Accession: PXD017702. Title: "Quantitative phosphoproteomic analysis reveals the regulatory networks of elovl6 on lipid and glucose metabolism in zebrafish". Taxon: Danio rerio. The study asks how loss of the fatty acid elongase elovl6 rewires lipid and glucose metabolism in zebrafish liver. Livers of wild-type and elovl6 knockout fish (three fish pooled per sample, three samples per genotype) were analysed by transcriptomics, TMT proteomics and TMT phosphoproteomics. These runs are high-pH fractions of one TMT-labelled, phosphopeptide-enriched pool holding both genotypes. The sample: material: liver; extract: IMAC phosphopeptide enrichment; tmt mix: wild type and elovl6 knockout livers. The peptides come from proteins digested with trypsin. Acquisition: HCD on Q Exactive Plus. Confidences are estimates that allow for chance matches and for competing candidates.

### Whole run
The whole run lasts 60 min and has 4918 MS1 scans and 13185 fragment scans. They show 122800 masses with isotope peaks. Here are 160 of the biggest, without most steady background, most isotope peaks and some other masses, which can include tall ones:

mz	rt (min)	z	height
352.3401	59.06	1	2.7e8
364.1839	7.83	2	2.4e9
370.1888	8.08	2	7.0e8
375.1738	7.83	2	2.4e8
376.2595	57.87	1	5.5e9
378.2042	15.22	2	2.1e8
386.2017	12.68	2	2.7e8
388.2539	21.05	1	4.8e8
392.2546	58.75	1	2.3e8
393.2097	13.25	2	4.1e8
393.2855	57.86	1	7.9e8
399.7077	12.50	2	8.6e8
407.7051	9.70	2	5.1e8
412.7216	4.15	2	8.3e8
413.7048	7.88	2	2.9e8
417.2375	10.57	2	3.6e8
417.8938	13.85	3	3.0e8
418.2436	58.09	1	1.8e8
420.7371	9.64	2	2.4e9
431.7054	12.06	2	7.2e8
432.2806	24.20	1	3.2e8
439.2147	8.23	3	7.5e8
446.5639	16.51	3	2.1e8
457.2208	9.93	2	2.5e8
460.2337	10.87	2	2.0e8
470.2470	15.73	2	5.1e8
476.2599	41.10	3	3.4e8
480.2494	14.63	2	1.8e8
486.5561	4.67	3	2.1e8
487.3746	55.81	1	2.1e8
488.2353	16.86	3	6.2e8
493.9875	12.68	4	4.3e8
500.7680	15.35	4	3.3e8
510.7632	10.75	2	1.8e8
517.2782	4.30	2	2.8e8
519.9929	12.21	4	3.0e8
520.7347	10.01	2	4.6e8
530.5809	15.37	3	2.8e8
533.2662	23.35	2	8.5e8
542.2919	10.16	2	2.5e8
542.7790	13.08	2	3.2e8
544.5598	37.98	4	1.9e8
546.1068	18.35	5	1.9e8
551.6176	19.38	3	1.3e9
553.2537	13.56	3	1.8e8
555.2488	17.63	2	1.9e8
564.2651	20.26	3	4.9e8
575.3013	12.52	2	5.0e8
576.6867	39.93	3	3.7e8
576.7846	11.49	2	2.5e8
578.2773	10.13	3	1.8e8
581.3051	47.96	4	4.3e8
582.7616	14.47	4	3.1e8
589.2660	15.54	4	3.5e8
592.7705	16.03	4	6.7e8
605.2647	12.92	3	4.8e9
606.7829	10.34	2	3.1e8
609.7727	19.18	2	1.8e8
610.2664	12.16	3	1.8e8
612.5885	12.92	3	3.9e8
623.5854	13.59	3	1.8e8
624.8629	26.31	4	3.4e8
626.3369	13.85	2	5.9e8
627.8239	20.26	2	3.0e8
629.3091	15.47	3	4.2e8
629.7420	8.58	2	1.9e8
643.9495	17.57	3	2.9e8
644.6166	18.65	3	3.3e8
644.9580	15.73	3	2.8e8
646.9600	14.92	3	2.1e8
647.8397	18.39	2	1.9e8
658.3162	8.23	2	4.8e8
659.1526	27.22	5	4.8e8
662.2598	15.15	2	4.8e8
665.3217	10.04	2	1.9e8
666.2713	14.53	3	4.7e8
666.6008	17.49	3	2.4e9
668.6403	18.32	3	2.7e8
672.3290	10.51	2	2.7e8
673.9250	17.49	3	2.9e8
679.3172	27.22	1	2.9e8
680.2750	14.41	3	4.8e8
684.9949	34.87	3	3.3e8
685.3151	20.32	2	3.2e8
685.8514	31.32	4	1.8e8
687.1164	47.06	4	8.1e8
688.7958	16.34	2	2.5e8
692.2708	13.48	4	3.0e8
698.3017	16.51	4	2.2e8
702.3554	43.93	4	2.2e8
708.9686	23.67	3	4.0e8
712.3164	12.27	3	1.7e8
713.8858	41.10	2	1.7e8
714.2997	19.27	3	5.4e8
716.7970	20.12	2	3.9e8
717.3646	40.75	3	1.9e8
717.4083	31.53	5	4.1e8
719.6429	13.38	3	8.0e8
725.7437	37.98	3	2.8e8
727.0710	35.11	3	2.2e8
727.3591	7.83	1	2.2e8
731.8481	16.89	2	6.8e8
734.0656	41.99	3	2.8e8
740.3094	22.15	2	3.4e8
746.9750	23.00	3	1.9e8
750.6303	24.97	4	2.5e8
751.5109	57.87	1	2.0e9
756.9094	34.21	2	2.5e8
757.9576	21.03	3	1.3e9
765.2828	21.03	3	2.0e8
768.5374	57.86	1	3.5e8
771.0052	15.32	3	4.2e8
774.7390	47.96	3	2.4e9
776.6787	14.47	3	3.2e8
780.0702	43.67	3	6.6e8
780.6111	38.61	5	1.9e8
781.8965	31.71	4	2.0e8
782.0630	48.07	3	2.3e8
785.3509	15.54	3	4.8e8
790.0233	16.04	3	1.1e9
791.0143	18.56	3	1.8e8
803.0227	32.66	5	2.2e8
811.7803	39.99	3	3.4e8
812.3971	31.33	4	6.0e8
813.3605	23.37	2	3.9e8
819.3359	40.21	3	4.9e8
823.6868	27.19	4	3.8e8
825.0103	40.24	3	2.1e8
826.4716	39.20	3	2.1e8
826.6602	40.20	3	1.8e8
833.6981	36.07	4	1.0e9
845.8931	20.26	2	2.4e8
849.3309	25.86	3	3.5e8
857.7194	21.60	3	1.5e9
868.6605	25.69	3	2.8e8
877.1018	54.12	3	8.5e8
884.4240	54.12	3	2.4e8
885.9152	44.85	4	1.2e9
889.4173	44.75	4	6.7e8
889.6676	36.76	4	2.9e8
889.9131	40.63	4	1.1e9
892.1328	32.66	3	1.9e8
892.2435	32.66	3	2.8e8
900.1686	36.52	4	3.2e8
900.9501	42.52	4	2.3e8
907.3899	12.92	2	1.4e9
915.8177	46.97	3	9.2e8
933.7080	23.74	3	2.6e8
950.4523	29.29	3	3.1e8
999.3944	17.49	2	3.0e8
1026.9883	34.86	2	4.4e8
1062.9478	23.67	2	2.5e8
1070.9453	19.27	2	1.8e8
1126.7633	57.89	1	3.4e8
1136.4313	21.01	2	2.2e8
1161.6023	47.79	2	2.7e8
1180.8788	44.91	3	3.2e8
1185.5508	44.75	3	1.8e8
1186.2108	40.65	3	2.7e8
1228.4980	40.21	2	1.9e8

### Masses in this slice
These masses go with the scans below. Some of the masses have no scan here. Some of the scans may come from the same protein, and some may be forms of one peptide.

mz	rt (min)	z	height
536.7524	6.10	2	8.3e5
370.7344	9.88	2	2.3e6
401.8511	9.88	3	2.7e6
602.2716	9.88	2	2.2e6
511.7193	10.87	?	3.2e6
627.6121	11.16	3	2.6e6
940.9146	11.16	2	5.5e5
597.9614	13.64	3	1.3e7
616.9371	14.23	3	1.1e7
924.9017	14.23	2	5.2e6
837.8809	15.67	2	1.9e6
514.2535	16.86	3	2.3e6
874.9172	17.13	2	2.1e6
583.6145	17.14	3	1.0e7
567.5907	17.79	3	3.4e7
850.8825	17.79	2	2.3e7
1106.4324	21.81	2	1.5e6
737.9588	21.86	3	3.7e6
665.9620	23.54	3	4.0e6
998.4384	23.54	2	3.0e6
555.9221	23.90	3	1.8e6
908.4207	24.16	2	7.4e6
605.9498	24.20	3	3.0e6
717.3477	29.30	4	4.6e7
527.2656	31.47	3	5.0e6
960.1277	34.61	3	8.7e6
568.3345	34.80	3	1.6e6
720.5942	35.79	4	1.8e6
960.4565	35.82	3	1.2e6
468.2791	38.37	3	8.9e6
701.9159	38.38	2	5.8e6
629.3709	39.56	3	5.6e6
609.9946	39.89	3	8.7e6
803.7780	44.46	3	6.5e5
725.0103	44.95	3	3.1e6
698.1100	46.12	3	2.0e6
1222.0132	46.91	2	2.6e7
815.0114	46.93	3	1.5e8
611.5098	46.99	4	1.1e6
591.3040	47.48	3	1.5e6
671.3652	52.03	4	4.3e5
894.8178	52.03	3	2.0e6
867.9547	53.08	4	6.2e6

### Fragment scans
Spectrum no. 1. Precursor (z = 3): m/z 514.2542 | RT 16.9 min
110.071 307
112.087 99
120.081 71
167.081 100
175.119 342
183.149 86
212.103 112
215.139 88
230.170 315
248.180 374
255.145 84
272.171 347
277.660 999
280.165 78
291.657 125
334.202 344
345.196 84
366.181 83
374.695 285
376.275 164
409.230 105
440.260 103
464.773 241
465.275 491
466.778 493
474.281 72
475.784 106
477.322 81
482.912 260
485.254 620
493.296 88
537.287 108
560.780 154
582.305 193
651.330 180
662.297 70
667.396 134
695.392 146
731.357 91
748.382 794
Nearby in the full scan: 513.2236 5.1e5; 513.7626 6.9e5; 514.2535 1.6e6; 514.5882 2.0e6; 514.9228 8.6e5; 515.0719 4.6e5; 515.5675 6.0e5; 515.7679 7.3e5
Sequence: [+229.1629]-DAS[+79.9663]PLPNQHPR, secure
Source protein: Max-binding protein MNT (mnta, A0A8M3AIM1)
Fragment matches: 175.119 (y1) | 272.171 (y2) | 409.230 (y3) | 537.287 (y4) | 651.330 (y5) | 748.382 (y6) | 374.695 (y6 2+) | 345.196 (b1) | 255.145 (y2-NH3) | 731.357 (y6-NH3) | 366.181 (y6-NH3 2+) | 485.254 (b3-H3PO4) | 582.305 (b4-H3PO4) | 695.392 (b5-H3PO4) | 212.103 (internal PN) | 110.071 (imm H) | 112.087 (imm R-NH3) | 230.170 (intact tag)

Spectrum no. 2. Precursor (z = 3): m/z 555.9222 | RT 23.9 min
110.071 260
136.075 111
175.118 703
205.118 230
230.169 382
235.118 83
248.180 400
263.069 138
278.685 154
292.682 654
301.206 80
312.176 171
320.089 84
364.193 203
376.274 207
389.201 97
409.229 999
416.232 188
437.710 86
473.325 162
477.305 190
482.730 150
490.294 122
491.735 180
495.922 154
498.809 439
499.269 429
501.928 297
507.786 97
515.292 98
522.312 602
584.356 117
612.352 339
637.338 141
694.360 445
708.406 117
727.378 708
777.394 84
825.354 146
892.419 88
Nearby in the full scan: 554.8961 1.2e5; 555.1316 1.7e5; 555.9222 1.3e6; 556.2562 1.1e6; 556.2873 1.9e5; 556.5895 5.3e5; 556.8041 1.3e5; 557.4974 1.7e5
Sequence: [+229.1629]-ADT[+79.9663]LDM[+15.9949]GDLPHR, secure
Source protein: EH domain-binding protein 1 isoform X1 (ehbp1, A0A8M2B4X7)
Fragment matches: 175.118 (y1) | 312.176 (y2) | 409.229 (y3) | 205.118 (y3 2+) | 522.312 (y4) | 637.338 (y5) | 694.360 (y6) | 301.206 (b1) | 416.232 (b2) | 825.354 (b5) | 777.394 (y7-CH4SO) | 892.419 (y8-CH4SO) | 499.269 (b3-H3PO4) | 612.352 (b4-H3PO4) | 727.378 (b5-H3PO4) | 235.118 (internal PH) | 263.069 (internal DM[+15.9949]) | 320.089 (internal DM[+15.9949]G) | 110.071 (imm H) | 230.169 (intact tag)

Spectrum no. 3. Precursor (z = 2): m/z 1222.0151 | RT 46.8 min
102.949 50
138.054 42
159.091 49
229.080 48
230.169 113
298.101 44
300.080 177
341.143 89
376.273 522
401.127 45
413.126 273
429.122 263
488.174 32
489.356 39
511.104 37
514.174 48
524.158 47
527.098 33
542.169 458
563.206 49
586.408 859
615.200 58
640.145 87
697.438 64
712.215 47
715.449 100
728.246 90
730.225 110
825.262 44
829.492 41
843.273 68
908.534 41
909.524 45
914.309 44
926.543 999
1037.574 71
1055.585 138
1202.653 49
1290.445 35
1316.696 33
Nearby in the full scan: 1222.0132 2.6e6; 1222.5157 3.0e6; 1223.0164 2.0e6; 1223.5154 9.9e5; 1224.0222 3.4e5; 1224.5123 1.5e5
Sequence: [+42.0106]-ADS[+79.9663]DEWDADNFEPNEPIK[+229.1629], secure
Source protein: Eukaryotic translation initiation factor 3 subunit J-B (eif3jb, Q803P1)
Fragment matches: 376.273 (y1) | 489.356 (y2) | 586.408 (y3) | 715.449 (y4) | 829.492 (y5) | 926.543 (y6) | 1055.585 (y7) | 1202.653 (y8) | 1316.696 (y9) | 229.080 (b2) | 511.104 (b4) | 640.145 (b5) | 697.438 (y4-H2O) | 908.534 (y6-H2O) | 909.524 (y6-NH3) | 1037.574 (y7-H2O) | 298.101 (b3-H3PO4) | 413.126 (b4-H3PO4) | 542.169 (b5-H3PO4) | 728.246 (b6-H3PO4) | 843.273 (b7-H3PO4) | 914.309 (b8-H3PO4) | 1290.445 (b11-H3PO4) | 341.143 (internal EPN) | 488.174 (internal WDAD) | 527.098 (internal DS[+79.9663]DE) | 159.091 (imm W) | 230.169 (intact tag)

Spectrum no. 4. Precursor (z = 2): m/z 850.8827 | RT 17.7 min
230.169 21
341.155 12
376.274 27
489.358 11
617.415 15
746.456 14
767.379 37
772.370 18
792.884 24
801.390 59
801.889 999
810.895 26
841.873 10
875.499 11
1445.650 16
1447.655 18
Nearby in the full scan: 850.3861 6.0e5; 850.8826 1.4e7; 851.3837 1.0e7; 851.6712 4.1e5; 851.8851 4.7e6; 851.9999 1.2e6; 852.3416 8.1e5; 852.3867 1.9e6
Sequence: [+229.1629]-S[+79.9663]S[+79.9663]DFEELQK[+229.1629], uncertain
Source protein: Interferon regulatory factor 4 (irf4l, A0AC58I6Q9), if the peptide is right
Fragment matches: 376.274 (y1) | 617.415 (y3) | 746.456 (y4) | 875.499 (y5) | 801.889 (parent-H3PO4 2+) | 841.873 (parent-H2O 2+) | 230.169 (intact tag)

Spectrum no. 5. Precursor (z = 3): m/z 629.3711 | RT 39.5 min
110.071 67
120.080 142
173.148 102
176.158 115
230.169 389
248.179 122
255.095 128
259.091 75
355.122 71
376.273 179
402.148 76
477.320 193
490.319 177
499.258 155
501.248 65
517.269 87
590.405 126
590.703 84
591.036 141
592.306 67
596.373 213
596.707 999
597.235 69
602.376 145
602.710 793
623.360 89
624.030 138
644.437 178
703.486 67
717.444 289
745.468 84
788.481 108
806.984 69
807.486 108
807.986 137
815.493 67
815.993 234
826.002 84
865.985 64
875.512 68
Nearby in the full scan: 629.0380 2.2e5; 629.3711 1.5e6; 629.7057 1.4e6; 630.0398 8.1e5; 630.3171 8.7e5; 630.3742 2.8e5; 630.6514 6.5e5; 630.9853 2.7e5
Sequence: [+229.1629]-S[+79.9663]SDK[+229.1629]LNLLTK[+229.1629], favoured; or [+229.1629]-SS[+79.9663]DK[+229.1629]LNLLTK[+229.1629], outside chance
Positional isomers that this scan does not fully resolve.
Source protein: WD repeat-containing protein 20 (wdr20a, E7FA76)
Fragment matches, assuming the first: 376.273 (y1) | 477.320 (y2) | 590.405 (y3) | 703.486 (y4) | 644.437 (y7 2+) | 745.468 (y9 2+) | 592.306 (b6 2+) | 501.248 (b3-H3PO4) | 596.707 (parent-H3PO4 3+) | 623.360 (parent-H2O 3+) | 230.169 (intact tag)

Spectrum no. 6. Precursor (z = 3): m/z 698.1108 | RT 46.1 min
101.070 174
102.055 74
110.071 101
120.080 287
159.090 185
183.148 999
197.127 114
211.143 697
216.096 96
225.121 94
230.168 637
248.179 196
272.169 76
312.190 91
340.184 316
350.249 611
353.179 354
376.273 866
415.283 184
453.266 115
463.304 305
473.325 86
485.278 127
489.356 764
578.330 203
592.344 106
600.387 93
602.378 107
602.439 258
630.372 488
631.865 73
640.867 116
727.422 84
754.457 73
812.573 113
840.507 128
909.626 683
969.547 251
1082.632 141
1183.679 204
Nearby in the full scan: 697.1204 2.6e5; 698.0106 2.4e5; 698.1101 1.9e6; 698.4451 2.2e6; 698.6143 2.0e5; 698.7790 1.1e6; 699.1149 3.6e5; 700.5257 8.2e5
Sequence: SQGK[+229.1629]PIELTPLPLLK[+229.1629], secure
Source protein: Serine/threonine protein phosphatase 2A regulatory subunit (ppp2r5eb, Q7ZUQ2)
Fragment matches: 376.273 (y1) | 489.356 (y2) | 602.439 (y3) | 350.249 (y4 2+) | 812.573 (y5) | 909.626 (y6) | 216.096 (b2) | 630.372 (b4) | 727.422 (b5) | 840.507 (b6) | 969.547 (b7) | 485.278 (b7 2+) | 1082.632 (b8) | 1183.679 (b9) | 592.344 (b9 2+) | 640.867 (b10 2+) | 631.865 (b10-H2O 2+) | 602.378 (a4) | 183.148 (internal PI-CO) | 211.143 (internal PI) | 312.190 (internal LTP) | 340.184 (internal PIE) | 415.283 (internal GK[+229.1629]) | 453.266 (internal PIEL) | 101.070 (imm Q) | 102.055 (imm E) | 230.168 (intact tag)

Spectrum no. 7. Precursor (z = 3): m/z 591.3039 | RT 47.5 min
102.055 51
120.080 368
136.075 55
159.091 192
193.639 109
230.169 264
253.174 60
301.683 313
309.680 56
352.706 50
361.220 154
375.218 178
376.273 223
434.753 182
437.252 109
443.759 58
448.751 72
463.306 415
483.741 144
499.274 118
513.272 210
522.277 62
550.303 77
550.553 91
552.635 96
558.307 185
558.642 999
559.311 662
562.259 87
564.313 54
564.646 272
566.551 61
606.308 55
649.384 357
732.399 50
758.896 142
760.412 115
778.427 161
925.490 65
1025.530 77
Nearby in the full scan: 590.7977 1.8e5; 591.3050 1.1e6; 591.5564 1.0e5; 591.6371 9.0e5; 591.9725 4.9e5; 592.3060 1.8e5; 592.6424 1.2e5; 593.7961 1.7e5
Sequence: [+229.1629]-RFS[+79.9663]FFEWSK[+229.1629], secure
Source protein: Mitogen-activated protein kinase kinase kinase kinase (map4k2, Q1RLZ2)
Fragment matches: 376.273 (y1) | 463.306 (y2) | 649.384 (y3) | 778.427 (y4) | 925.490 (y5) | 193.639 (b1 2+) | 562.259 (b6 2+) | 760.412 (y4-H2O) | 301.683 (b3-H3PO4 2+) | 375.218 (b4-H3PO4 2+) | 448.751 (b5-H3PO4 2+) | 1025.530 (b6-H3PO4) | 513.272 (b6-H3PO4 2+) | 606.308 (b7-H3PO4 2+) | 558.642 (parent-H3PO4 3+) | 102.055 (imm E) | 120.080 (imm F) | 159.091 (imm W) | 230.169 (intact tag)

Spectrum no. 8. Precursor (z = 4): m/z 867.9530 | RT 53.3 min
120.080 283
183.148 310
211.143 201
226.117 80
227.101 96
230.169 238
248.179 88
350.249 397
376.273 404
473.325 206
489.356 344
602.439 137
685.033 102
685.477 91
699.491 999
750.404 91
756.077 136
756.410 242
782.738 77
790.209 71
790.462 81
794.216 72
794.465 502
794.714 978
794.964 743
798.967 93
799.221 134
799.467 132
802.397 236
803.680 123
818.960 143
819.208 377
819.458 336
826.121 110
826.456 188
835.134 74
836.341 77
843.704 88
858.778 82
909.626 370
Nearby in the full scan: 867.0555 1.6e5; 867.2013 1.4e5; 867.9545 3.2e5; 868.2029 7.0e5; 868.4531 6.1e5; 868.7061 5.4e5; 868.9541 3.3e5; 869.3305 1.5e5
Sequence: no peptide assigned

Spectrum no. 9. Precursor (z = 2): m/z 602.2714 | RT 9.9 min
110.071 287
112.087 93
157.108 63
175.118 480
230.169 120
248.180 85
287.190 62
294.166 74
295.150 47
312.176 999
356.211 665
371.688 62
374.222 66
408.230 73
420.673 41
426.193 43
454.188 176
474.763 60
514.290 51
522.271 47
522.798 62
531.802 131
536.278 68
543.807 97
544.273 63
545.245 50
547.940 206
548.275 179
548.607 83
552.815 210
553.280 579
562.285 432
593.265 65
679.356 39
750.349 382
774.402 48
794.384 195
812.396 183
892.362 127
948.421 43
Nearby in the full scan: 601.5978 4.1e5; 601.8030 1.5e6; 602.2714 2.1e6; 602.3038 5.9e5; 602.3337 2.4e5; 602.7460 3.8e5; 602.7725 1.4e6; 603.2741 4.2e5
Sequence: [+229.1629]-GS[+79.9663]PPEDHR, secure
Source protein: Max-binding protein MNT (mnta, A0A8M3AIM1)
Fragment matches: 175.118 (y1) | 312.176 (y2) | 750.349 (y6) | 287.190 (b1) | 454.188 (b2) | 892.362 (b6) | 157.108 (y1-H2O) | 294.166 (y2-H2O) | 295.150 (y2-NH3) | 356.211 (b2-H3PO4) | 679.356 (b5-H3PO4) | 794.384 (b6-H3PO4) | 426.193 (a2) | 553.280 (parent-H3PO4 2+) | 593.265 (parent-H2O 2+) | 110.071 (imm H) | 112.087 (imm R-NH3) | 230.169 (intact tag)

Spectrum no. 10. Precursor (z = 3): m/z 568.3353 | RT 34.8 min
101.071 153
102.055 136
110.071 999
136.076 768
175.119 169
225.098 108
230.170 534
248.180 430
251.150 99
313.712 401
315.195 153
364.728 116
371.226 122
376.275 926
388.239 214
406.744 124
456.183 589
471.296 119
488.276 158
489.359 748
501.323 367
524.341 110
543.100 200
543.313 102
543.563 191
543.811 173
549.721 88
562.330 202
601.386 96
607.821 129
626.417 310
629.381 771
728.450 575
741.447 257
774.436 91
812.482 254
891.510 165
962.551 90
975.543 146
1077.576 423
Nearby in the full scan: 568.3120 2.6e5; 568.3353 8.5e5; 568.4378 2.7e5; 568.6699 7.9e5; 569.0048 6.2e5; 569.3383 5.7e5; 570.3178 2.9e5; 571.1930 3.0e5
Sequence: [+229.1629]-SALQVYADHLK[+229.1629], secure
Source protein: Apolipoprotein A-Ib (apoa1b, A0A0R4IKF0)
Fragment matches: 376.275 (y1) | 489.359 (y2) | 626.417 (y3) | 313.712 (y3 2+) | 741.447 (y4) | 371.226 (y4 2+) | 812.482 (y5) | 406.744 (y5 2+) | 975.543 (y6) | 488.276 (y6 2+) | 388.239 (b2) | 501.323 (b3) | 629.381 (b4) | 728.450 (b5) | 891.510 (b6) | 962.551 (b7) | 1077.576 (b8) | 607.821 (b9 2+) | 601.386 (a4) | 562.330 (parent-H2O 3+) | 251.150 (internal HL) | 101.071 (imm Q) | 110.071 (imm H) | 136.076 (imm Y) | 230.170 (intact tag)

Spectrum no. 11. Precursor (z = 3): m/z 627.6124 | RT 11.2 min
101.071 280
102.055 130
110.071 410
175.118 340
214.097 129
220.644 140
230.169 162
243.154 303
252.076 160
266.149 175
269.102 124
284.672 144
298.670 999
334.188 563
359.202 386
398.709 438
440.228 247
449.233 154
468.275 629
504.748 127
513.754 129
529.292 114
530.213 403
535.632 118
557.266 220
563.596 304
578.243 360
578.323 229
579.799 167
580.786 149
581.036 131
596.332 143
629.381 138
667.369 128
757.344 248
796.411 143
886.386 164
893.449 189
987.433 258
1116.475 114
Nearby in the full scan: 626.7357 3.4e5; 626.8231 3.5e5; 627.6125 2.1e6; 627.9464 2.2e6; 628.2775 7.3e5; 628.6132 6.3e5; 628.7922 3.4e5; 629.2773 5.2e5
Sequence: [+229.1629]-THQAETEEAES[+79.9663]PSR, secure
Source protein: TRAF3-interacting protein 1 (traf3ip1, Q6PGZ3)
Fragment matches: 175.118 (y1) | 359.202 (y3) | 468.275 (b2) | 596.332 (b3) | 298.670 (b3 2+) | 667.369 (b4) | 334.188 (b4 2+) | 796.411 (b5) | 398.709 (b5 2+) | 449.233 (b6 2+) | 513.754 (b7 2+) | 557.266 (y5-H3PO4) | 757.344 (y7-H3PO4) | 886.386 (y8-H3PO4) | 987.433 (y9-H3PO4) | 1116.475 (y10-H3PO4) | 578.323 (b3-H2O) | 440.228 (b6-H2O 2+) | 504.748 (b7-H2O 2+) | 101.071 (imm Q) | 102.055 (imm E) | 110.071 (imm H) | 230.169 (intact tag)

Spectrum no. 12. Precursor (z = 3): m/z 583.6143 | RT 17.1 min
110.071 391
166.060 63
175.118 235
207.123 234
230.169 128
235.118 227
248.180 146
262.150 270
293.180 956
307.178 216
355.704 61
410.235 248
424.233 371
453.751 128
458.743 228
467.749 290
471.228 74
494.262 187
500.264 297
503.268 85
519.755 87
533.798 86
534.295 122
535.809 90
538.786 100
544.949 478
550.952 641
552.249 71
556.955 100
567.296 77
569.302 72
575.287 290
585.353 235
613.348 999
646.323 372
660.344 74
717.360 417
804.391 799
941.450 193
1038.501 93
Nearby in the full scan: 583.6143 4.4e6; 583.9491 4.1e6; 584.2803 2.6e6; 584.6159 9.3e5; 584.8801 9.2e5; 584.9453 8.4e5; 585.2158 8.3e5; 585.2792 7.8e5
Sequence: [+229.1629]-S[+79.9663]NSLPHSAAGAANSR, favoured; or [+229.1629]-SNS[+79.9663]LPHSAAGAANSR, outside chance
Positional isomers that this scan does not fully resolve.
Source protein: WD repeat-containing protein 20 (wdr20a, E7FA76)
Fragment matches, assuming the first: 175.118 (y1) | 262.150 (y2) | 575.287 (y6) | 646.323 (y7) | 717.360 (y8) | 804.391 (y9) | 941.450 (y10) | 471.228 (y10 2+) | 1038.501 (y11) | 519.755 (y11 2+) | 552.249 (b8 2+) | 500.264 (b3-H3PO4) | 613.348 (b4-H3PO4) | 424.233 (b6-H3PO4 2+) | 467.749 (b7-H3PO4 2+) | 503.268 (b8-H3PO4 2+) | 538.786 (b9-H3PO4 2+) | 567.296 (b10-H3PO4 2+) | 550.952 (parent-H3PO4 3+) | 207.123 (internal PH-CO) | 235.118 (internal PH) | 110.071 (imm H) | 230.169 (intact tag)

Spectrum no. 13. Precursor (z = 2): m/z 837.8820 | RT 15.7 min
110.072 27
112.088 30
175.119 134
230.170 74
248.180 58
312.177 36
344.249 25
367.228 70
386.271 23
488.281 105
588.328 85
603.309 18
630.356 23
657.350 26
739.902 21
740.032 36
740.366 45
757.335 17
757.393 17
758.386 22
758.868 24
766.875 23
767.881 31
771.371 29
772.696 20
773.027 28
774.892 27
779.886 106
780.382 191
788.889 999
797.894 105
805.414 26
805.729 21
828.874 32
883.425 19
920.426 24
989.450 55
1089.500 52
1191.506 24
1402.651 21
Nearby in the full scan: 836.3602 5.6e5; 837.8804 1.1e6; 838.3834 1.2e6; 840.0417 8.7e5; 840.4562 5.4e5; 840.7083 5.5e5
Sequence: [+229.1629]-RSDS[+79.9663]TSEDALER, probable
Source protein: Sodium/hydrogen exchanger (slc9a7, A9XPA4)
Fragment matches: 175.119 (y1) | 488.281 (y4) | 603.309 (y5) | 920.426 (y8) | 386.271 (b1) | 588.328 (b3) | 989.450 (y9-H3PO4) | 1191.506 (y11-H3PO4) | 657.350 (b4-H3PO4) | 1089.500 (b8-H3PO4) | 1402.651 (b11-H3PO4) | 788.889 (parent-H3PO4 2+) | 828.874 (parent-H2O 2+) | 112.088 (imm R-NH3) | 230.170 (intact tag)

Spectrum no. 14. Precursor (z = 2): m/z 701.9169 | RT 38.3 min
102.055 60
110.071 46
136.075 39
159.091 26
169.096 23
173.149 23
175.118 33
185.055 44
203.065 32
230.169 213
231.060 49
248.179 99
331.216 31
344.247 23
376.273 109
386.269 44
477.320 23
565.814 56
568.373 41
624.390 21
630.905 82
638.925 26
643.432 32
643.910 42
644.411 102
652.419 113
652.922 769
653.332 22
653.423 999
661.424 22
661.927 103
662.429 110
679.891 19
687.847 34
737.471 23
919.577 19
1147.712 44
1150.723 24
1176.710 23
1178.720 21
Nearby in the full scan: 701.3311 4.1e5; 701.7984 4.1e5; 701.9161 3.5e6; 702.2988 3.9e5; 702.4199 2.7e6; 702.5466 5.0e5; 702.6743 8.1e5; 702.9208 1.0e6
Sequence: [+229.1629]-RLS[+79.9663]LFTK[+229.1629], probable
Source protein: Exocyst complex component 3 isoform X1 (si:dkey-45k15.1, A0AC58H443)
Fragment matches: 376.273 (y1) | 477.320 (y2) | 624.390 (y3) | 737.471 (y4) | 386.269 (b1) | 919.577 (y6-H3PO4) | 568.373 (b3-H3PO4) | 652.922 (parent-H3PO4 2+) | 230.169 (intact tag) | 653.423 (parent-H3PO4 2+ isotope)

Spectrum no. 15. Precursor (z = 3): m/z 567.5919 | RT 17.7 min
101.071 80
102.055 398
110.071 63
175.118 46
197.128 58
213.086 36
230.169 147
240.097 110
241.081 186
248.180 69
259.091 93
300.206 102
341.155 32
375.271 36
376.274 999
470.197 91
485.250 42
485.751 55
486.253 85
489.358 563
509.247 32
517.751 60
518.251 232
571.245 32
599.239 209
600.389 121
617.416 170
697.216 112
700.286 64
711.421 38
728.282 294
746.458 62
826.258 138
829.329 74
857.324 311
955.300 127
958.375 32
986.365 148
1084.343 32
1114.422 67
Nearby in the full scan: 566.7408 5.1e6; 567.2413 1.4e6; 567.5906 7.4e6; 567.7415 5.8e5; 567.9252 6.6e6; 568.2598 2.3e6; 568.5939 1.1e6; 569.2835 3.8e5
Sequence: [+229.1629]-S[+79.9663]S[+79.9663]DFEEQLK[+229.1629], uncertain; or [+229.1629]-S[+79.9663]S[+79.9663]DFEELQK[+229.1629], outside chance
These differ by one swap of neighbours.
Fragment matches, assuming the first: 376.274 (y1) | 489.358 (y2) | 617.416 (y3) | 746.458 (y4) | 826.258 (b4) | 955.300 (b5) | 1084.343 (b6) | 600.389 (y3-NH3) | 728.282 (b4-H3PO4) | 857.324 (b5-H3PO4) | 986.365 (b6-H3PO4) | 1114.422 (b7-H3PO4) | 241.081 (internal EE-H2O) | 259.091 (internal EE) | 101.071 (imm Q) | 102.055 (imm E) | 230.169 (intact tag)

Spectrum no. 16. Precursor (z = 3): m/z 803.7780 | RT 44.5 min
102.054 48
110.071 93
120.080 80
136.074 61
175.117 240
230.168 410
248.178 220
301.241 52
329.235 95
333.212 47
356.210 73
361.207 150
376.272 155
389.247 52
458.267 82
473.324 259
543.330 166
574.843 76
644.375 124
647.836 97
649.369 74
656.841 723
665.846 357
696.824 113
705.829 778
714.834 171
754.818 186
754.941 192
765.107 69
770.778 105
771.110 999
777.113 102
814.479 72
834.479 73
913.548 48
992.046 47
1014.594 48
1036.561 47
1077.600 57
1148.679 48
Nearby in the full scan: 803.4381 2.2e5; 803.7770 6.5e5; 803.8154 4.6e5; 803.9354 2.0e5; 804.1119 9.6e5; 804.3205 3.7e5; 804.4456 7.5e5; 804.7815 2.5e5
Sequence: [+229.1629]-VLSDLGVTPDK[+229.1629]LSGS[+79.9663]VQR, uncertain; or [+229.1629]-VLSDLGVTPDK[+229.1629]LS[+79.9663]GSVQR, uncertain
Positional isomers that this scan does not fully resolve.
Source protein: Protein kinase C epsilon type (prkceb, A0A8M9PMR2)
Fragment matches, assuming the first: 175.117 (y1) | 329.235 (b1) | 644.375 (b4) | 814.479 (b6) | 913.548 (b7) | 1014.594 (b8) | 543.330 (y8-H3PO4 2+) | 649.369 (y10-H3PO4 2+) | 834.479 (y14-H3PO4 2+) | 992.046 (y17-H3PO4 2+) | 301.241 (a1) | 771.110 (parent-H3PO4 3+) | 230.168 (intact tag)

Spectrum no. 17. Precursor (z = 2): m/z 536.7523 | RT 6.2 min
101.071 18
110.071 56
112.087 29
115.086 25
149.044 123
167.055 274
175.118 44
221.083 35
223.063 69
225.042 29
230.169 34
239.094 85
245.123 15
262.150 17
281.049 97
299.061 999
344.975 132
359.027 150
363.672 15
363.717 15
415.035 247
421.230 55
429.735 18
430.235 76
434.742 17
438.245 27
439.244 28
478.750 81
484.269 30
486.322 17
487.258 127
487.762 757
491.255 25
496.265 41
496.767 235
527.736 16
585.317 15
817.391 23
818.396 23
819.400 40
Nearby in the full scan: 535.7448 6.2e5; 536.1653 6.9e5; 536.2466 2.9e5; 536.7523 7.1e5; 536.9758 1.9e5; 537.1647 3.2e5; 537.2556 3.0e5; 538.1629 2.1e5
Sequence: [+229.1629]-ANS[+79.9663]TQSR, secure
Source protein: WD repeat-containing protein 20 (wdr20a, E7FA76)
Fragment matches: 175.118 (y1) | 262.150 (y2) | 491.255 (y4) | 245.123 (y2-NH3) | 484.269 (b3-H3PO4) | 585.317 (b4-H3PO4) | 487.762 (parent-H3PO4 2+) | 101.071 (imm Q) | 112.087 (imm R-NH3) | 230.169 (intact tag)

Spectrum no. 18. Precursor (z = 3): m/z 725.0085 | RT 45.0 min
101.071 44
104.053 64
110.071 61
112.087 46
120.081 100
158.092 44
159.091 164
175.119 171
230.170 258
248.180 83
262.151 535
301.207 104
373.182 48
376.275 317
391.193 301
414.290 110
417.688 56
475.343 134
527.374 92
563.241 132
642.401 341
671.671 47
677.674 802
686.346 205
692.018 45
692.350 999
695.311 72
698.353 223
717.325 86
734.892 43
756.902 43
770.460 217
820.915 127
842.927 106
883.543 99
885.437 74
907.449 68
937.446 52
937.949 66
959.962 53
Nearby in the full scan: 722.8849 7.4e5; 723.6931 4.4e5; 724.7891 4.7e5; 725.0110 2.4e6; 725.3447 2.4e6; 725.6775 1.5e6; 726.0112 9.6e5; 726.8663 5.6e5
Sequence: [+229.1629]-ALLDQLMGTS[+79.9663]RDGDESR, favoured; or [+229.1629]-ALLDQLMGT[+79.9663]SRDGDESR, outside chance
Positional isomers that this scan does not fully resolve.
Source protein: LUC7-like (S. cerevisiae) (luc7l, Q6IQD4)
Fragment matches, assuming the first: 175.119 (y1) | 262.151 (y2) | 391.193 (y3) | 563.241 (y5) | 417.688 (y7 2+) | 301.207 (b1) | 414.290 (b2) | 527.374 (b3) | 642.401 (b4) | 770.460 (b5) | 883.543 (b6) | 158.092 (y1-NH3) | 373.182 (y3-H2O) | 717.325 (y13-H3PO4 2+) | 756.902 (b12-H3PO4 2+) | 842.927 (b14-H3PO4 2+) | 907.449 (b15-H3PO4 2+) | 692.350 (parent-H3PO4 3+) | 101.071 (imm Q) | 104.053 (imm M) | 112.087 (imm R-NH3) | 230.170 (intact tag)

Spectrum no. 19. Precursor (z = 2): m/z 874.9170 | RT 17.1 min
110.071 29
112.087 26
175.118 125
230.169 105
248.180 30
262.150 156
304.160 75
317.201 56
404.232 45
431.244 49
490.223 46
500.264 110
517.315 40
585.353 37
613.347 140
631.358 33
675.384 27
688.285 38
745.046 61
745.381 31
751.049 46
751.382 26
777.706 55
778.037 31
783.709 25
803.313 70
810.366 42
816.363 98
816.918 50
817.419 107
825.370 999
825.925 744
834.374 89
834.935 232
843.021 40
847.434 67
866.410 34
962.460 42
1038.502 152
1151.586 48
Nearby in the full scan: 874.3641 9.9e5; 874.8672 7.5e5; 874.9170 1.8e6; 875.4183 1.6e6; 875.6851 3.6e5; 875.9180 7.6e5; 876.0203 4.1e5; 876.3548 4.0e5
Sequence: [+229.1629]-SNS[+79.9663]LPHSAAGAANSR, probable
Source protein: WD repeat-containing protein 20 (wdr20a, E7FA76)
Fragment matches: 175.118 (y1) | 262.150 (y2) | 1038.502 (y11) | 1151.586 (y12) | 317.201 (b1) | 431.244 (b2) | 500.264 (b3-H3PO4) | 613.347 (b4-H3PO4) | 825.925 (parent-H3PO4 2+) | 110.071 (imm H) | 112.087 (imm R-NH3) | 230.169 (intact tag)

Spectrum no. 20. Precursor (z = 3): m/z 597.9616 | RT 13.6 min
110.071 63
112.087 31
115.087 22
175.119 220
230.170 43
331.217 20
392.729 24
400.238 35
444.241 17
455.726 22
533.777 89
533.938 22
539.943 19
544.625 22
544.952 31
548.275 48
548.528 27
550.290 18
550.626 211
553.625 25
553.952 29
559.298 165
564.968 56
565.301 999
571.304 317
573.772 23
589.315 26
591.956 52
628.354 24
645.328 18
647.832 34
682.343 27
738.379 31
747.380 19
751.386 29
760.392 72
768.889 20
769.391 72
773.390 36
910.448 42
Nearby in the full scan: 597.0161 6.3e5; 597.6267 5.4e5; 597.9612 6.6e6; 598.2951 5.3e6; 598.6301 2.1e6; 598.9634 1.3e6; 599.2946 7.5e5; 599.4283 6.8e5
Sequence: [+229.1629]-TS[+79.9663]LDRHQQVQDR, secure
Source protein: Roundabout homolog 2 isoform X7 (robo2, A0AC58HBH1)
Fragment matches: 175.119 (y1) | 645.328 (y5) | 773.390 (y6) | 910.448 (y7) | 455.726 (y7 2+) | 533.777 (y8 2+) | 647.832 (y10 2+) | 331.217 (b1) | 682.343 (y11-H3PO4 2+) | 400.238 (b2-H3PO4) | 628.354 (b4-H3PO4) | 392.729 (b5-H3PO4 2+) | 589.315 (b8-H3PO4 2+) | 760.392 (b11-H3PO4 2+) | 565.301 (parent-H3PO4 3+) | 591.956 (parent-H2O 3+) | 110.071 (imm H) | 112.087 (imm R-NH3) | 230.170 (intact tag)

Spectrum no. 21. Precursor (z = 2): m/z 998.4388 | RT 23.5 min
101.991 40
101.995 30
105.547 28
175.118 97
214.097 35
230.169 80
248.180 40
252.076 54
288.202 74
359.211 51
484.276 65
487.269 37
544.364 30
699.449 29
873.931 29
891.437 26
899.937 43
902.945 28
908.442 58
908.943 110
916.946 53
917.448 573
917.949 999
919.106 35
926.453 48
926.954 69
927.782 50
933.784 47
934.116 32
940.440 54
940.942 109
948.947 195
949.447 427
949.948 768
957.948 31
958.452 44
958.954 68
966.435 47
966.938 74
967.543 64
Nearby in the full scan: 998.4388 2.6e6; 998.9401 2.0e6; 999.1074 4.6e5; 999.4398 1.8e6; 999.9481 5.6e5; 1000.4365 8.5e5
Sequence: [+229.1629]-EQMM[+15.9949]NSSIS[+79.9663]SGSGSLR, outside chance; or [+229.1629]-EQM[+15.9949]MNSSIS[+79.9663]SGSGSLR, outside chance; or [+229.1629]-EQM[+15.9949]MNSSISSGSGS[+79.9663]LR, outside chance; or [+229.1629]-EQM[+15.9949]MNSS[+79.9663]ISSGSGSLR, outside chance
Positional isomers that this scan does not fully resolve.
Source protein: Disks large homolog 1 (dlg1b, A0A8M3B688) (or a close relative), if the peptide is right
Fragment matches, assuming the first: 175.118 (y1) | 288.202 (y2) | 359.211 (b1) | 487.269 (b2) | 949.447 (parent-H3PO4 2+) | 966.435 (parent-CH4SO 2+) | 230.169 (intact tag) | 949.948 (parent-H3PO4 2+ isotope) | 966.938 (parent-CH4SO 2+ isotope)

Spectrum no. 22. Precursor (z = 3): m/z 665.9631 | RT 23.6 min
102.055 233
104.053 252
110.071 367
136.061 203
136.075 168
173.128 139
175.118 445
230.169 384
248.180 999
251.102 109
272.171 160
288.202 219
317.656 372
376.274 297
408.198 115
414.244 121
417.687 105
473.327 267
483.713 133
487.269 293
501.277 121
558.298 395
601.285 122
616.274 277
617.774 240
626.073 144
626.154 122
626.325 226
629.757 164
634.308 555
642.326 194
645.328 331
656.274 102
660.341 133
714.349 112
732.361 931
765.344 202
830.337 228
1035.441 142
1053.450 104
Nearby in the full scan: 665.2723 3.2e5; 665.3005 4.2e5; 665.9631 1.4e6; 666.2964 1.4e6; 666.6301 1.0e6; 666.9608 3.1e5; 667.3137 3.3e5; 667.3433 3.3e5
Sequence: [+229.1629]-EQM[+15.9949]MNSSISSGSGS[+79.9663]LR, probable
Source protein: Disks large homolog 1 (dlg1b, A0A8M3B688) (or a close relative)
Fragment matches: 175.118 (y1) | 288.202 (y2) | 656.274 (y6) | 830.337 (y8) | 487.269 (b2) | 634.308 (b3) | 765.344 (b4) | 1053.450 (b7) | 414.244 (y4-H3PO4) | 501.277 (y5-H3PO4) | 558.298 (y6-H3PO4) | 645.328 (y7-H3PO4) | 732.361 (y8-H3PO4) | 1035.441 (b7-H2O) | 102.055 (imm E) | 104.053 (imm M) | 230.169 (intact tag)

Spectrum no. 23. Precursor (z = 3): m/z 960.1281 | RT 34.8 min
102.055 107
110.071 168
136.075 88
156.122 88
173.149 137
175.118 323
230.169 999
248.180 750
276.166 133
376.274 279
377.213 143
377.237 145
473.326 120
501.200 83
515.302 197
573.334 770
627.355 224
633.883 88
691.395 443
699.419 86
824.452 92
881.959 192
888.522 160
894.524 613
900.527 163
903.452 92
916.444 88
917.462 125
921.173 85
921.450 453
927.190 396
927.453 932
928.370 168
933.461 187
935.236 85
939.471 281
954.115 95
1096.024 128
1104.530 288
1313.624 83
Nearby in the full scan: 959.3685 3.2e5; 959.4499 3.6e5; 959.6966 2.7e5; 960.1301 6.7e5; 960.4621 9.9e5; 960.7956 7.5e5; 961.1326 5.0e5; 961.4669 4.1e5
Sequence: [+229.1629]-FFSNALK[+229.1629]DHEDDSSSS[+79.9663]PVTTR, favoured; or [+229.1629]-FFSNALK[+229.1629]DHEDDS[+79.9663]SSSPVTTR, outside chance; or [+229.1629]-FFSNALK[+229.1629]DHEDDSSS[+79.9663]SPVTTR, outside chance; or [+229.1629]-FFSNALK[+229.1629]DHEDDSS[+79.9663]SSPVTTR, outside chance
Positional isomers that this scan does not fully resolve.
Source protein: Cotranscriptional regulator ARB2A homolog (arb2a, Q7T297)
Fragment matches, assuming the first: 175.118 (y1) | 276.166 (y2) | 377.213 (y3) | 573.334 (y5) | 377.237 (b1) | 633.883 (b7 2+) | 691.395 (b8 2+) | 824.452 (b10 2+) | 881.959 (b11 2+) | 939.471 (b12 2+) | 903.452 (y9-H3PO4) | 1104.530 (b16-H3PO4 2+) | 954.115 (parent-H2O 3+) | 102.055 (imm E) | 110.071 (imm H) | 230.169 (intact tag)

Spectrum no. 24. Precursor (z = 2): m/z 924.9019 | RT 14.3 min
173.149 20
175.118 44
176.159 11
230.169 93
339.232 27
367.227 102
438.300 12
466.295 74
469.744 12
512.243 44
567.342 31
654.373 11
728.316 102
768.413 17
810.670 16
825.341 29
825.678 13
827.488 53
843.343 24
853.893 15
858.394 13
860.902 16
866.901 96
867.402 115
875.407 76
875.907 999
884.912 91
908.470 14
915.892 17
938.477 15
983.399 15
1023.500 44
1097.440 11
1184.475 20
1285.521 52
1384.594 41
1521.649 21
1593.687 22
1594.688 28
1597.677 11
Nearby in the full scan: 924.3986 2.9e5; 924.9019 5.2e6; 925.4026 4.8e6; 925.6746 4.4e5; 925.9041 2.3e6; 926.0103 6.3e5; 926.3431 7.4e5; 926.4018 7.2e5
Sequence: [+229.1629]-HVTSNAS[+79.9663]DSESSYR, secure
Source protein: Disks large homolog 1 (dlg1b, A0A8M3B688)
Fragment matches: 175.118 (y1) | 512.243 (y4) | 728.316 (y6) | 843.343 (y7) | 367.227 (b1) | 466.295 (b2) | 567.342 (b3) | 654.373 (b4) | 768.413 (b5) | 983.399 (y9-H3PO4) | 1097.440 (y10-H3PO4) | 1184.475 (y11-H3PO4) | 1285.521 (y12-H3PO4) | 1384.594 (y13-H3PO4) | 908.470 (b7-H3PO4) | 1023.500 (b8-H3PO4) | 339.232 (a1) | 438.300 (a2) | 875.907 (parent-H3PO4 2+) | 915.892 (parent-H2O 2+) | 230.169 (intact tag)

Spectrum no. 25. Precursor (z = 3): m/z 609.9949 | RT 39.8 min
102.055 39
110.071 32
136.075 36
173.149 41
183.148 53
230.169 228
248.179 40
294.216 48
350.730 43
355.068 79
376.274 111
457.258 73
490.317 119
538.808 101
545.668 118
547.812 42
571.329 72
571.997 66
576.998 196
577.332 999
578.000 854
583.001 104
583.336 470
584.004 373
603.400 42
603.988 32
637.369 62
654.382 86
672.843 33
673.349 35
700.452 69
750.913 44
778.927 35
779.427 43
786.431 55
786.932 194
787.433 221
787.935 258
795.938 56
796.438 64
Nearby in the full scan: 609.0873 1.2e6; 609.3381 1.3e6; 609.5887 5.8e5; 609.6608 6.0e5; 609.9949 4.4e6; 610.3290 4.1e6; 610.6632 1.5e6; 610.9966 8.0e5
Sequence: [+229.1629]-S[+79.9663]ASFK[+229.1629]DFMK[+229.1629], uncertain; or [+229.1629]-SAS[+79.9663]FK[+229.1629]DFMK[+229.1629], uncertain
Positional isomers that this scan does not fully resolve.
Source protein: SAM and SH3 domain-containing 3 (sash3, E7EZR2)
Fragment matches, assuming the first: 376.274 (y1) | 654.382 (y3) | 637.369 (y6 2+) | 457.258 (b3-H3PO4) | 538.808 (b6-H3PO4 2+) | 577.332 (parent-H3PO4 3+) | 603.988 (parent-H2O 3+) | 230.169 (intact tag)

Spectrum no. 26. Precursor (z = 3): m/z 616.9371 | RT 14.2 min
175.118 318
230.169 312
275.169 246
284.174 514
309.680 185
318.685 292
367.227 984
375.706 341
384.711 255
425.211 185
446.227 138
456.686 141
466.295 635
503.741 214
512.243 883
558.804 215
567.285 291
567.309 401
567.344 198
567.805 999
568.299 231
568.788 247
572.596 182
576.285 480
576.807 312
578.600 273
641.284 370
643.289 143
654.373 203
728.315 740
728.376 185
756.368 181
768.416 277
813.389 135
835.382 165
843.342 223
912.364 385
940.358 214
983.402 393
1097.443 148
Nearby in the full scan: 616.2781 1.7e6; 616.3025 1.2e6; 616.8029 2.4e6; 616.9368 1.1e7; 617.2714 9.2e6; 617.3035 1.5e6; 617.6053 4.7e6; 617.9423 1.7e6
Same neutral mass as scan 24, in a different charge state and at about the same time. Shared peaks include that scan's b2, b3, b4, b5, y1, y4, y6 and y7.
Sequence: [+229.1629]-HVTSNAS[+79.9663]DSESSYR, secure
Source protein: Disks large homolog 1 (dlg1b, A0A8M3B688)
Fragment matches: 175.118 (y1) | 425.211 (y3) | 512.243 (y4) | 641.284 (y5) | 728.315 (y6) | 843.342 (y7) | 367.227 (b1) | 466.295 (b2) | 567.344 (b3) | 284.174 (b3 2+) | 654.373 (b4) | 768.416 (b5) | 384.711 (b5 2+) | 912.364 (y8-H3PO4) | 456.686 (y8-H3PO4 2+) | 983.402 (y9-H3PO4) | 1097.443 (y10-H3PO4) | 275.169 (b3-H2O 2+) | 318.685 (b4-H2O 2+) | 375.706 (b5-H2O 2+) | 230.169 (intact tag)

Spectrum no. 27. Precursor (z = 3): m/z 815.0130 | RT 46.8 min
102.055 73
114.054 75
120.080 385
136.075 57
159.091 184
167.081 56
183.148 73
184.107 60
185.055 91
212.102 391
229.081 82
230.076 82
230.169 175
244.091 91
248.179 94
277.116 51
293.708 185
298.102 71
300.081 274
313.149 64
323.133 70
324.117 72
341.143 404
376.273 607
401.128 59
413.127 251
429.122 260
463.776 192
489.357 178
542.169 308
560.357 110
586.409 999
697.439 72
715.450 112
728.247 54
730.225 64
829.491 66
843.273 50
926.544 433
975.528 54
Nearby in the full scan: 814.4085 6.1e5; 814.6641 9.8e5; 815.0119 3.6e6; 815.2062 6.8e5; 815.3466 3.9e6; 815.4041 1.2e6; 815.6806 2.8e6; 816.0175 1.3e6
Same neutral mass as scan 3, at another charge and at about the same time. Recurring here: that scan's b2, y1, y2, y3, y4, y5 and y6.
Sequence: [+42.0106]-ADS[+79.9663]DEWDADNFEPNEPIK[+229.1629], secure
Source protein: Eukaryotic translation initiation factor 3 subunit J-B (eif3jb, Q803P1)
Fragment matches: 376.273 (y1) | 489.357 (y2) | 586.409 (y3) | 293.708 (y3 2+) | 715.450 (y4) | 829.491 (y5) | 926.544 (y6) | 463.776 (y6 2+) | 114.054 (b1) | 229.081 (b2) | 697.439 (y4-H2O) | 298.102 (b3-H3PO4) | 413.127 (b4-H3PO4) | 542.169 (b5-H3PO4) | 728.247 (b6-H3PO4) | 843.273 (b7-H3PO4) | 184.107 (internal PN-CO) | 212.102 (internal PN) | 230.076 (internal DN) | 244.091 (internal NE) | 277.116 (internal FE) | 323.133 (internal EPN-H2O) | 341.143 (internal EPN) | 102.055 (imm E) | 120.080 (imm F) | 159.091 (imm W) | 230.169 (intact tag)

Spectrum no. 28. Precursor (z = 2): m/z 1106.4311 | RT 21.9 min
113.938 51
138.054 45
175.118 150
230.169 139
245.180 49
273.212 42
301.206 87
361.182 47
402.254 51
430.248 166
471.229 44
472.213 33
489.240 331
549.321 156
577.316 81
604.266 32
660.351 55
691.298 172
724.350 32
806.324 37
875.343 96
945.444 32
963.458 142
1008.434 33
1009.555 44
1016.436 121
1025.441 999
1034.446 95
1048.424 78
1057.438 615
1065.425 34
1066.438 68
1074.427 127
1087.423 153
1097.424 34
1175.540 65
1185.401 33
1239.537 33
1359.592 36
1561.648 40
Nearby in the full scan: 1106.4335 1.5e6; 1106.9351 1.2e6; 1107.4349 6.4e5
Sequence: [+229.1629]-AEFM[+15.9949]SSEPDS[+79.9663]DSDQGER, secure
Source protein: Cytochrome P450 4V2 (cyp4v2b, A0JMN1)
Fragment matches: 175.118 (y1) | 361.182 (y3) | 489.240 (y4) | 604.266 (y5) | 691.298 (y6) | 806.324 (y7) | 1185.401 (y10) | 301.206 (b1) | 430.248 (b2) | 577.316 (b3) | 724.350 (b4) | 1239.537 (b9) | 471.229 (y4-H2O) | 472.213 (y4-NH3) | 875.343 (y8-H3PO4) | 1087.423 (y10-H3PO4) | 660.351 (b4-CH4SO) | 963.458 (b7-CH4SO) | 1175.540 (b9-CH4SO) | 273.212 (a1) | 402.254 (a2) | 549.321 (a3) | 1057.438 (parent-H3PO4 2+) | 1074.427 (parent-CH4SO 2+) | 1097.424 (parent-H2O 2+) | 230.169 (intact tag)

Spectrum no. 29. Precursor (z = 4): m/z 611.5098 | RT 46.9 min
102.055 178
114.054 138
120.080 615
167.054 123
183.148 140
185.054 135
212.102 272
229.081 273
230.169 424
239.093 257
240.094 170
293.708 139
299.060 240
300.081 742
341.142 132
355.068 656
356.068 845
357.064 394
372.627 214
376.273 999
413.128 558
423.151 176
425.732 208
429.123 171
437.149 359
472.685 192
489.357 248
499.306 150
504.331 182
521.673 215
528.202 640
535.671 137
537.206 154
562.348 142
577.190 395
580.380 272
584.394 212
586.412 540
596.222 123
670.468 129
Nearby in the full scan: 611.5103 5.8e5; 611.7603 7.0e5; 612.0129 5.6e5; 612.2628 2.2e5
Same neutral mass as scan 3, at another charge and at about the same time. Shared peaks include scan 3's b2, y1, y2 and y3.
Sequence: [+42.0106]-ADS[+79.9663]DEWDADNFEPNEPIK[+229.1629], probable
Source protein: Eukaryotic translation initiation factor 3 subunit J-B (eif3jb, Q803P1)
Fragment matches: 376.273 (y1) | 489.357 (y2) | 586.412 (y3) | 293.708 (y3 2+) | 114.054 (b1) | 229.081 (b2) | 413.128 (b4-H3PO4) | 341.142 (internal EPN) | 102.055 (imm E) | 120.080 (imm F) | 230.169 (intact tag)

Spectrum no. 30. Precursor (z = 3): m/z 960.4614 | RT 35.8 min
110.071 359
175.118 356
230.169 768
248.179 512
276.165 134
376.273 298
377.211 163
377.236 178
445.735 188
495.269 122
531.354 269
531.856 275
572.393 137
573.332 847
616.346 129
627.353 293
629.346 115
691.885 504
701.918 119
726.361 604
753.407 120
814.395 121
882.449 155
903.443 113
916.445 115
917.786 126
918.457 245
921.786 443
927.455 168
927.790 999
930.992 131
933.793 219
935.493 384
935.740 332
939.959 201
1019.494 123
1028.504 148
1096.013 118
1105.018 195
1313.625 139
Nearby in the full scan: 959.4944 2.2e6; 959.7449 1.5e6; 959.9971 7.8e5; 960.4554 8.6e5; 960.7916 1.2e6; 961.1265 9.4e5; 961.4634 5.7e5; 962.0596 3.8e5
Sequence: [+229.1629]-FFSN[+0.9840]ALK[+229.1629]DHEDDS[+79.9663]SSSPVTTR, probable
Source protein: Cotranscriptional regulator ARB2A homolog (arb2a, Q7T297)
Fragment matches: 175.118 (y1) | 276.165 (y2) | 377.211 (y3) | 573.332 (y5) | 377.236 (b1) | 726.361 (b4) | 691.885 (b8 2+) | 882.449 (b11 2+) | 939.959 (b12 2+) | 903.443 (y9-H3PO4) | 1028.504 (y17-H3PO4 2+) | 1105.018 (b16-H3PO4 2+) | 927.790 (parent-H3PO4 3+) | 110.071 (imm H) | 230.169 (intact tag)

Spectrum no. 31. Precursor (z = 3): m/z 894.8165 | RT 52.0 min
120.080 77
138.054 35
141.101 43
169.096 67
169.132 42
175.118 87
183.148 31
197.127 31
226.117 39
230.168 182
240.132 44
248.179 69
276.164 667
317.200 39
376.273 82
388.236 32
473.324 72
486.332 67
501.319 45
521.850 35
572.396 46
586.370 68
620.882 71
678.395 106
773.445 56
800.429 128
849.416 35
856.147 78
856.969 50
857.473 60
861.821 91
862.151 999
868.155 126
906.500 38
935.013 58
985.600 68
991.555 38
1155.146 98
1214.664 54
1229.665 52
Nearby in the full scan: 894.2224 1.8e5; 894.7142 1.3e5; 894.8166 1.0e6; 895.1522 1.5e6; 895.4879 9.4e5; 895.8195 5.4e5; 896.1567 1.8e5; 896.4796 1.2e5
Sequence: [+229.1629]-SALLK[+229.1629]AES[+79.9663]DEDLVGLLVDTR, secure
Source protein: Cation-independent mannose 6-phosphate receptor (igf2r, Q2TTK0)
Fragment matches: 175.118 (y1) | 276.164 (y2) | 773.445 (y7) | 985.600 (y9) | 1229.665 (y11) | 317.200 (b1) | 388.236 (b2) | 501.319 (b3) | 486.332 (b5 2+) | 521.850 (b6 2+) | 586.370 (b7 2+) | 849.416 (b11 2+) | 620.882 (b8-H3PO4 2+) | 678.395 (b9-H3PO4 2+) | 800.429 (b11-H3PO4 2+) | 856.969 (b12-H3PO4 2+) | 906.500 (b13-H3PO4 2+) | 935.013 (b14-H3PO4 2+) | 991.555 (b15-H3PO4 2+) | 1155.146 (b18-H3PO4 2+) | 473.324 (a3) | 862.151 (parent-H3PO4 3+) | 230.168 (intact tag) | 857.473 (b12-H3PO4 2+ isotope)

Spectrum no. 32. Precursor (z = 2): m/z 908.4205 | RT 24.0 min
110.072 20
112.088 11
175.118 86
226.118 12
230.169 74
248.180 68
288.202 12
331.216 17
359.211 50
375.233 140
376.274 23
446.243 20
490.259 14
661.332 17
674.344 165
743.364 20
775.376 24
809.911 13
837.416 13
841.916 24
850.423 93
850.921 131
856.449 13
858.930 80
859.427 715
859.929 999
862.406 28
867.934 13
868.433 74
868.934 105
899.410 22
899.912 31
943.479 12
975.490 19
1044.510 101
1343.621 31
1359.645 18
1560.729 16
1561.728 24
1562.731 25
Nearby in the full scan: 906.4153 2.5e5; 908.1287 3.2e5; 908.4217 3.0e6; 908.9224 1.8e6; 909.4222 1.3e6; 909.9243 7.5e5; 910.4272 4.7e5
Sequence: [+229.1629]-ESTNNSIS[+79.9663]PSDSLR, secure
Source protein: Transducin-like enhancer protein 3-A (tle3a, O13166)
Fragment matches: 175.118 (y1) | 288.202 (y2) | 375.233 (y3) | 490.259 (y4) | 674.344 (y6) | 359.211 (b1) | 446.243 (b2) | 661.332 (b4) | 775.376 (b5) | 862.406 (b6) | 975.490 (b7) | 743.364 (y7-H3PO4) | 856.449 (y8-H3PO4) | 943.479 (y9-H3PO4) | 1359.645 (y13-H3PO4) | 1044.510 (b8-H3PO4) | 1343.621 (b11-H3PO4) | 331.216 (a1) | 859.427 (parent-H3PO4 2+) | 899.410 (parent-H2O 2+) | 112.088 (imm R-NH3) | 230.169 (intact tag) | 859.929 (parent-H3PO4 2+ isotope) | 899.912 (parent-H2O 2+ isotope)

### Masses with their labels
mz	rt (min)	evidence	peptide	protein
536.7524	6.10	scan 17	[+229.1629]-ANS[+79.9663]TQSR	wdr20a
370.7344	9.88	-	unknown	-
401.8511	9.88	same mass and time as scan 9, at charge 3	[+229.1629]-GS[+79.9663]PPEDHR	mnta
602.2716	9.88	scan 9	[+229.1629]-GS[+79.9663]PPEDHR	mnta
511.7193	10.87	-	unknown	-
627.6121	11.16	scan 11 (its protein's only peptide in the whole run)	[+229.1629]-THQAETEEAES[+79.9663]PSR	traf3ip1 (rests on one peptide)
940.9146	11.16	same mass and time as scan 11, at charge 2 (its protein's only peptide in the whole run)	[+229.1629]-THQAETEEAES[+79.9663]PSR	traf3ip1 (rests on one peptide)
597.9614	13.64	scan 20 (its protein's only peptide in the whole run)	[+229.1629]-TS[+79.9663]LDRHQQVQDR	robo2 (rests on one peptide)
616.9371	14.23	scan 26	[+229.1629]-HVTSNAS[+79.9663]DSESSYR	dlg1b
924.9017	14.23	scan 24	[+229.1629]-HVTSNAS[+79.9663]DSESSYR	dlg1b
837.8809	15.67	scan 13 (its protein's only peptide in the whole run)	[+229.1629]-RSDS[+79.9663]TSEDALER	slc9a7 (rests on one peptide)
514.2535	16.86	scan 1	[+229.1629]-DAS[+79.9663]PLPNQHPR	mnta
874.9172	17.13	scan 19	[+229.1629]-SNS[+79.9663]LPHSAAGAANSR	wdr20a
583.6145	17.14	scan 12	[+229.1629]-S[+79.9663]NSLPHSAAGAANSR (site uncertain)	wdr20a
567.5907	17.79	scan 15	[+229.1629]-S[+79.9663]S[+79.9663]DFEEQLK[+229.1629] (uncertain)	-
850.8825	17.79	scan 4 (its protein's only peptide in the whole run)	[+229.1629]-S[+79.9663]S[+79.9663]DFEELQK[+229.1629] (only a guess)	irf4l, if the peptide is right (rests on one peptide)
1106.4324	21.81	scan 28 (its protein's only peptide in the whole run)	[+229.1629]-AEFM[+15.9949]SSEPDS[+79.9663]DSDQGER	cyp4v2b (rests on one peptide)
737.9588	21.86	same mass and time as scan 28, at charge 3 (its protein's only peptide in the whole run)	[+229.1629]-AEFM[+15.9949]SSEPDS[+79.9663]DSDQGER	cyp4v2b (rests on one peptide)
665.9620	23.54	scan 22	[+229.1629]-EQM[+15.9949]MNSSISSGSGS[+79.9663]LR	dlg1b (or a close relative)
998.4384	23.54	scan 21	[+229.1629]-EQMM[+15.9949]NSSIS[+79.9663]SGSGSLR (only a guess)	dlg1b (or a close relative), if the peptide is right
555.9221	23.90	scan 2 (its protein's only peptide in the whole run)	[+229.1629]-ADT[+79.9663]LDM[+15.9949]GDLPHR	ehbp1 (rests on one peptide)
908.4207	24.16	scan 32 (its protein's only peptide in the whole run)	[+229.1629]-ESTNNSIS[+79.9663]PSDSLR	tle3a (rests on one peptide)
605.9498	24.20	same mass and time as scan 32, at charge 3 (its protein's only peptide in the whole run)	[+229.1629]-ESTNNSIS[+79.9663]PSDSLR	tle3a (rests on one peptide)
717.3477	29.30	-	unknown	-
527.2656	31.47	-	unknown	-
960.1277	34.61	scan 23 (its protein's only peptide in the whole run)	[+229.1629]-FFSNALK[+229.1629]DHEDDSSSS[+79.9663]PVTTR (site uncertain)	arb2a (rests on one peptide)
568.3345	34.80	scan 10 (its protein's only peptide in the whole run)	[+229.1629]-SALQVYADHLK[+229.1629]	apoa1b (rests on one peptide)
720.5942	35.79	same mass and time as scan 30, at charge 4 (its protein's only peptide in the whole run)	[+229.1629]-FFSN[+0.9840]ALK[+229.1629]DHEDDS[+79.9663]SSSPVTTR	arb2a (rests on one peptide)
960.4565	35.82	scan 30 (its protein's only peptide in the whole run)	[+229.1629]-FFSN[+0.9840]ALK[+229.1629]DHEDDS[+79.9663]SSSPVTTR	arb2a (rests on one peptide)
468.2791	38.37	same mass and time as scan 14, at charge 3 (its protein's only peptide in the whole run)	[+229.1629]-RLS[+79.9663]LFTK[+229.1629]	si:dkey-45k15.1 (rests on one peptide)
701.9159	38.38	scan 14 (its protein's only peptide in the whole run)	[+229.1629]-RLS[+79.9663]LFTK[+229.1629]	si:dkey-45k15.1 (rests on one peptide)
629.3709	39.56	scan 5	[+229.1629]-S[+79.9663]SDK[+229.1629]LNLLTK[+229.1629] (site uncertain)	wdr20a
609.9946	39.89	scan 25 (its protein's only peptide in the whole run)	[+229.1629]-S[+79.9663]ASFK[+229.1629]DFMK[+229.1629] (site uncertain)	sash3 (rests on one peptide)
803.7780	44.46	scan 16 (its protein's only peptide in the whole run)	[+229.1629]-VLSDLGVTPDK[+229.1629]LSGS[+79.9663]VQR (site uncertain)	prkceb (rests on one peptide)
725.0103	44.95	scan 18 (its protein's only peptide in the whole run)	[+229.1629]-ALLDQLMGTS[+79.9663]RDGDESR (site uncertain)	luc7l (rests on one peptide)
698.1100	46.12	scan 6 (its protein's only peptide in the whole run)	SQGK[+229.1629]PIELTPLPLLK[+229.1629]	ppp2r5eb (rests on one peptide)
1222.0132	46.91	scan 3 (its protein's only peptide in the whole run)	[+42.0106]-ADS[+79.9663]DEWDADNFEPNEPIK[+229.1629]	eif3jb (rests on one peptide)
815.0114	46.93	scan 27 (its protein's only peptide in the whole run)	[+42.0106]-ADS[+79.9663]DEWDADNFEPNEPIK[+229.1629]	eif3jb (rests on one peptide)
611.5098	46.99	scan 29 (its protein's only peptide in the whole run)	[+42.0106]-ADS[+79.9663]DEWDADNFEPNEPIK[+229.1629]	eif3jb (rests on one peptide)
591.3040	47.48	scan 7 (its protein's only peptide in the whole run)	[+229.1629]-RFS[+79.9663]FFEWSK[+229.1629]	map4k2 (rests on one peptide)
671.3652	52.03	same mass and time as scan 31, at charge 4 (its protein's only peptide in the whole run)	[+229.1629]-SALLK[+229.1629]AES[+79.9663]DEDLVGLLVDTR	igf2r (rests on one peptide)
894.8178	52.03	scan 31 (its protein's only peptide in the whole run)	[+229.1629]-SALLK[+229.1629]AES[+79.9663]DEDLVGLLVDTR	igf2r (rests on one peptide)
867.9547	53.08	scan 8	unknown	-

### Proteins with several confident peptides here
- Scans 1 and 9: 2 peptides of Max-binding protein MNT (mnta, A0A8M3AIM1). These scans cover residues 122-132 and 190-197 of its 568 residues.
- Scans 5, 12, 17 and 19: 3 peptides of WD repeat-containing protein 20 (wdr20a, E7FA76). These scans cover residues 348-354, 449-463 and 506-515 of its 596 residues.
- Scans 22, 24 and 26: 2 peptides of Disks large homolog 1 (dlg1b, A0A8M3B688). These scans cover residues 603-618 and 743-756 of its 966 residues. 1 of the peptides could also come from a close relative. Scan 21 may belong here too.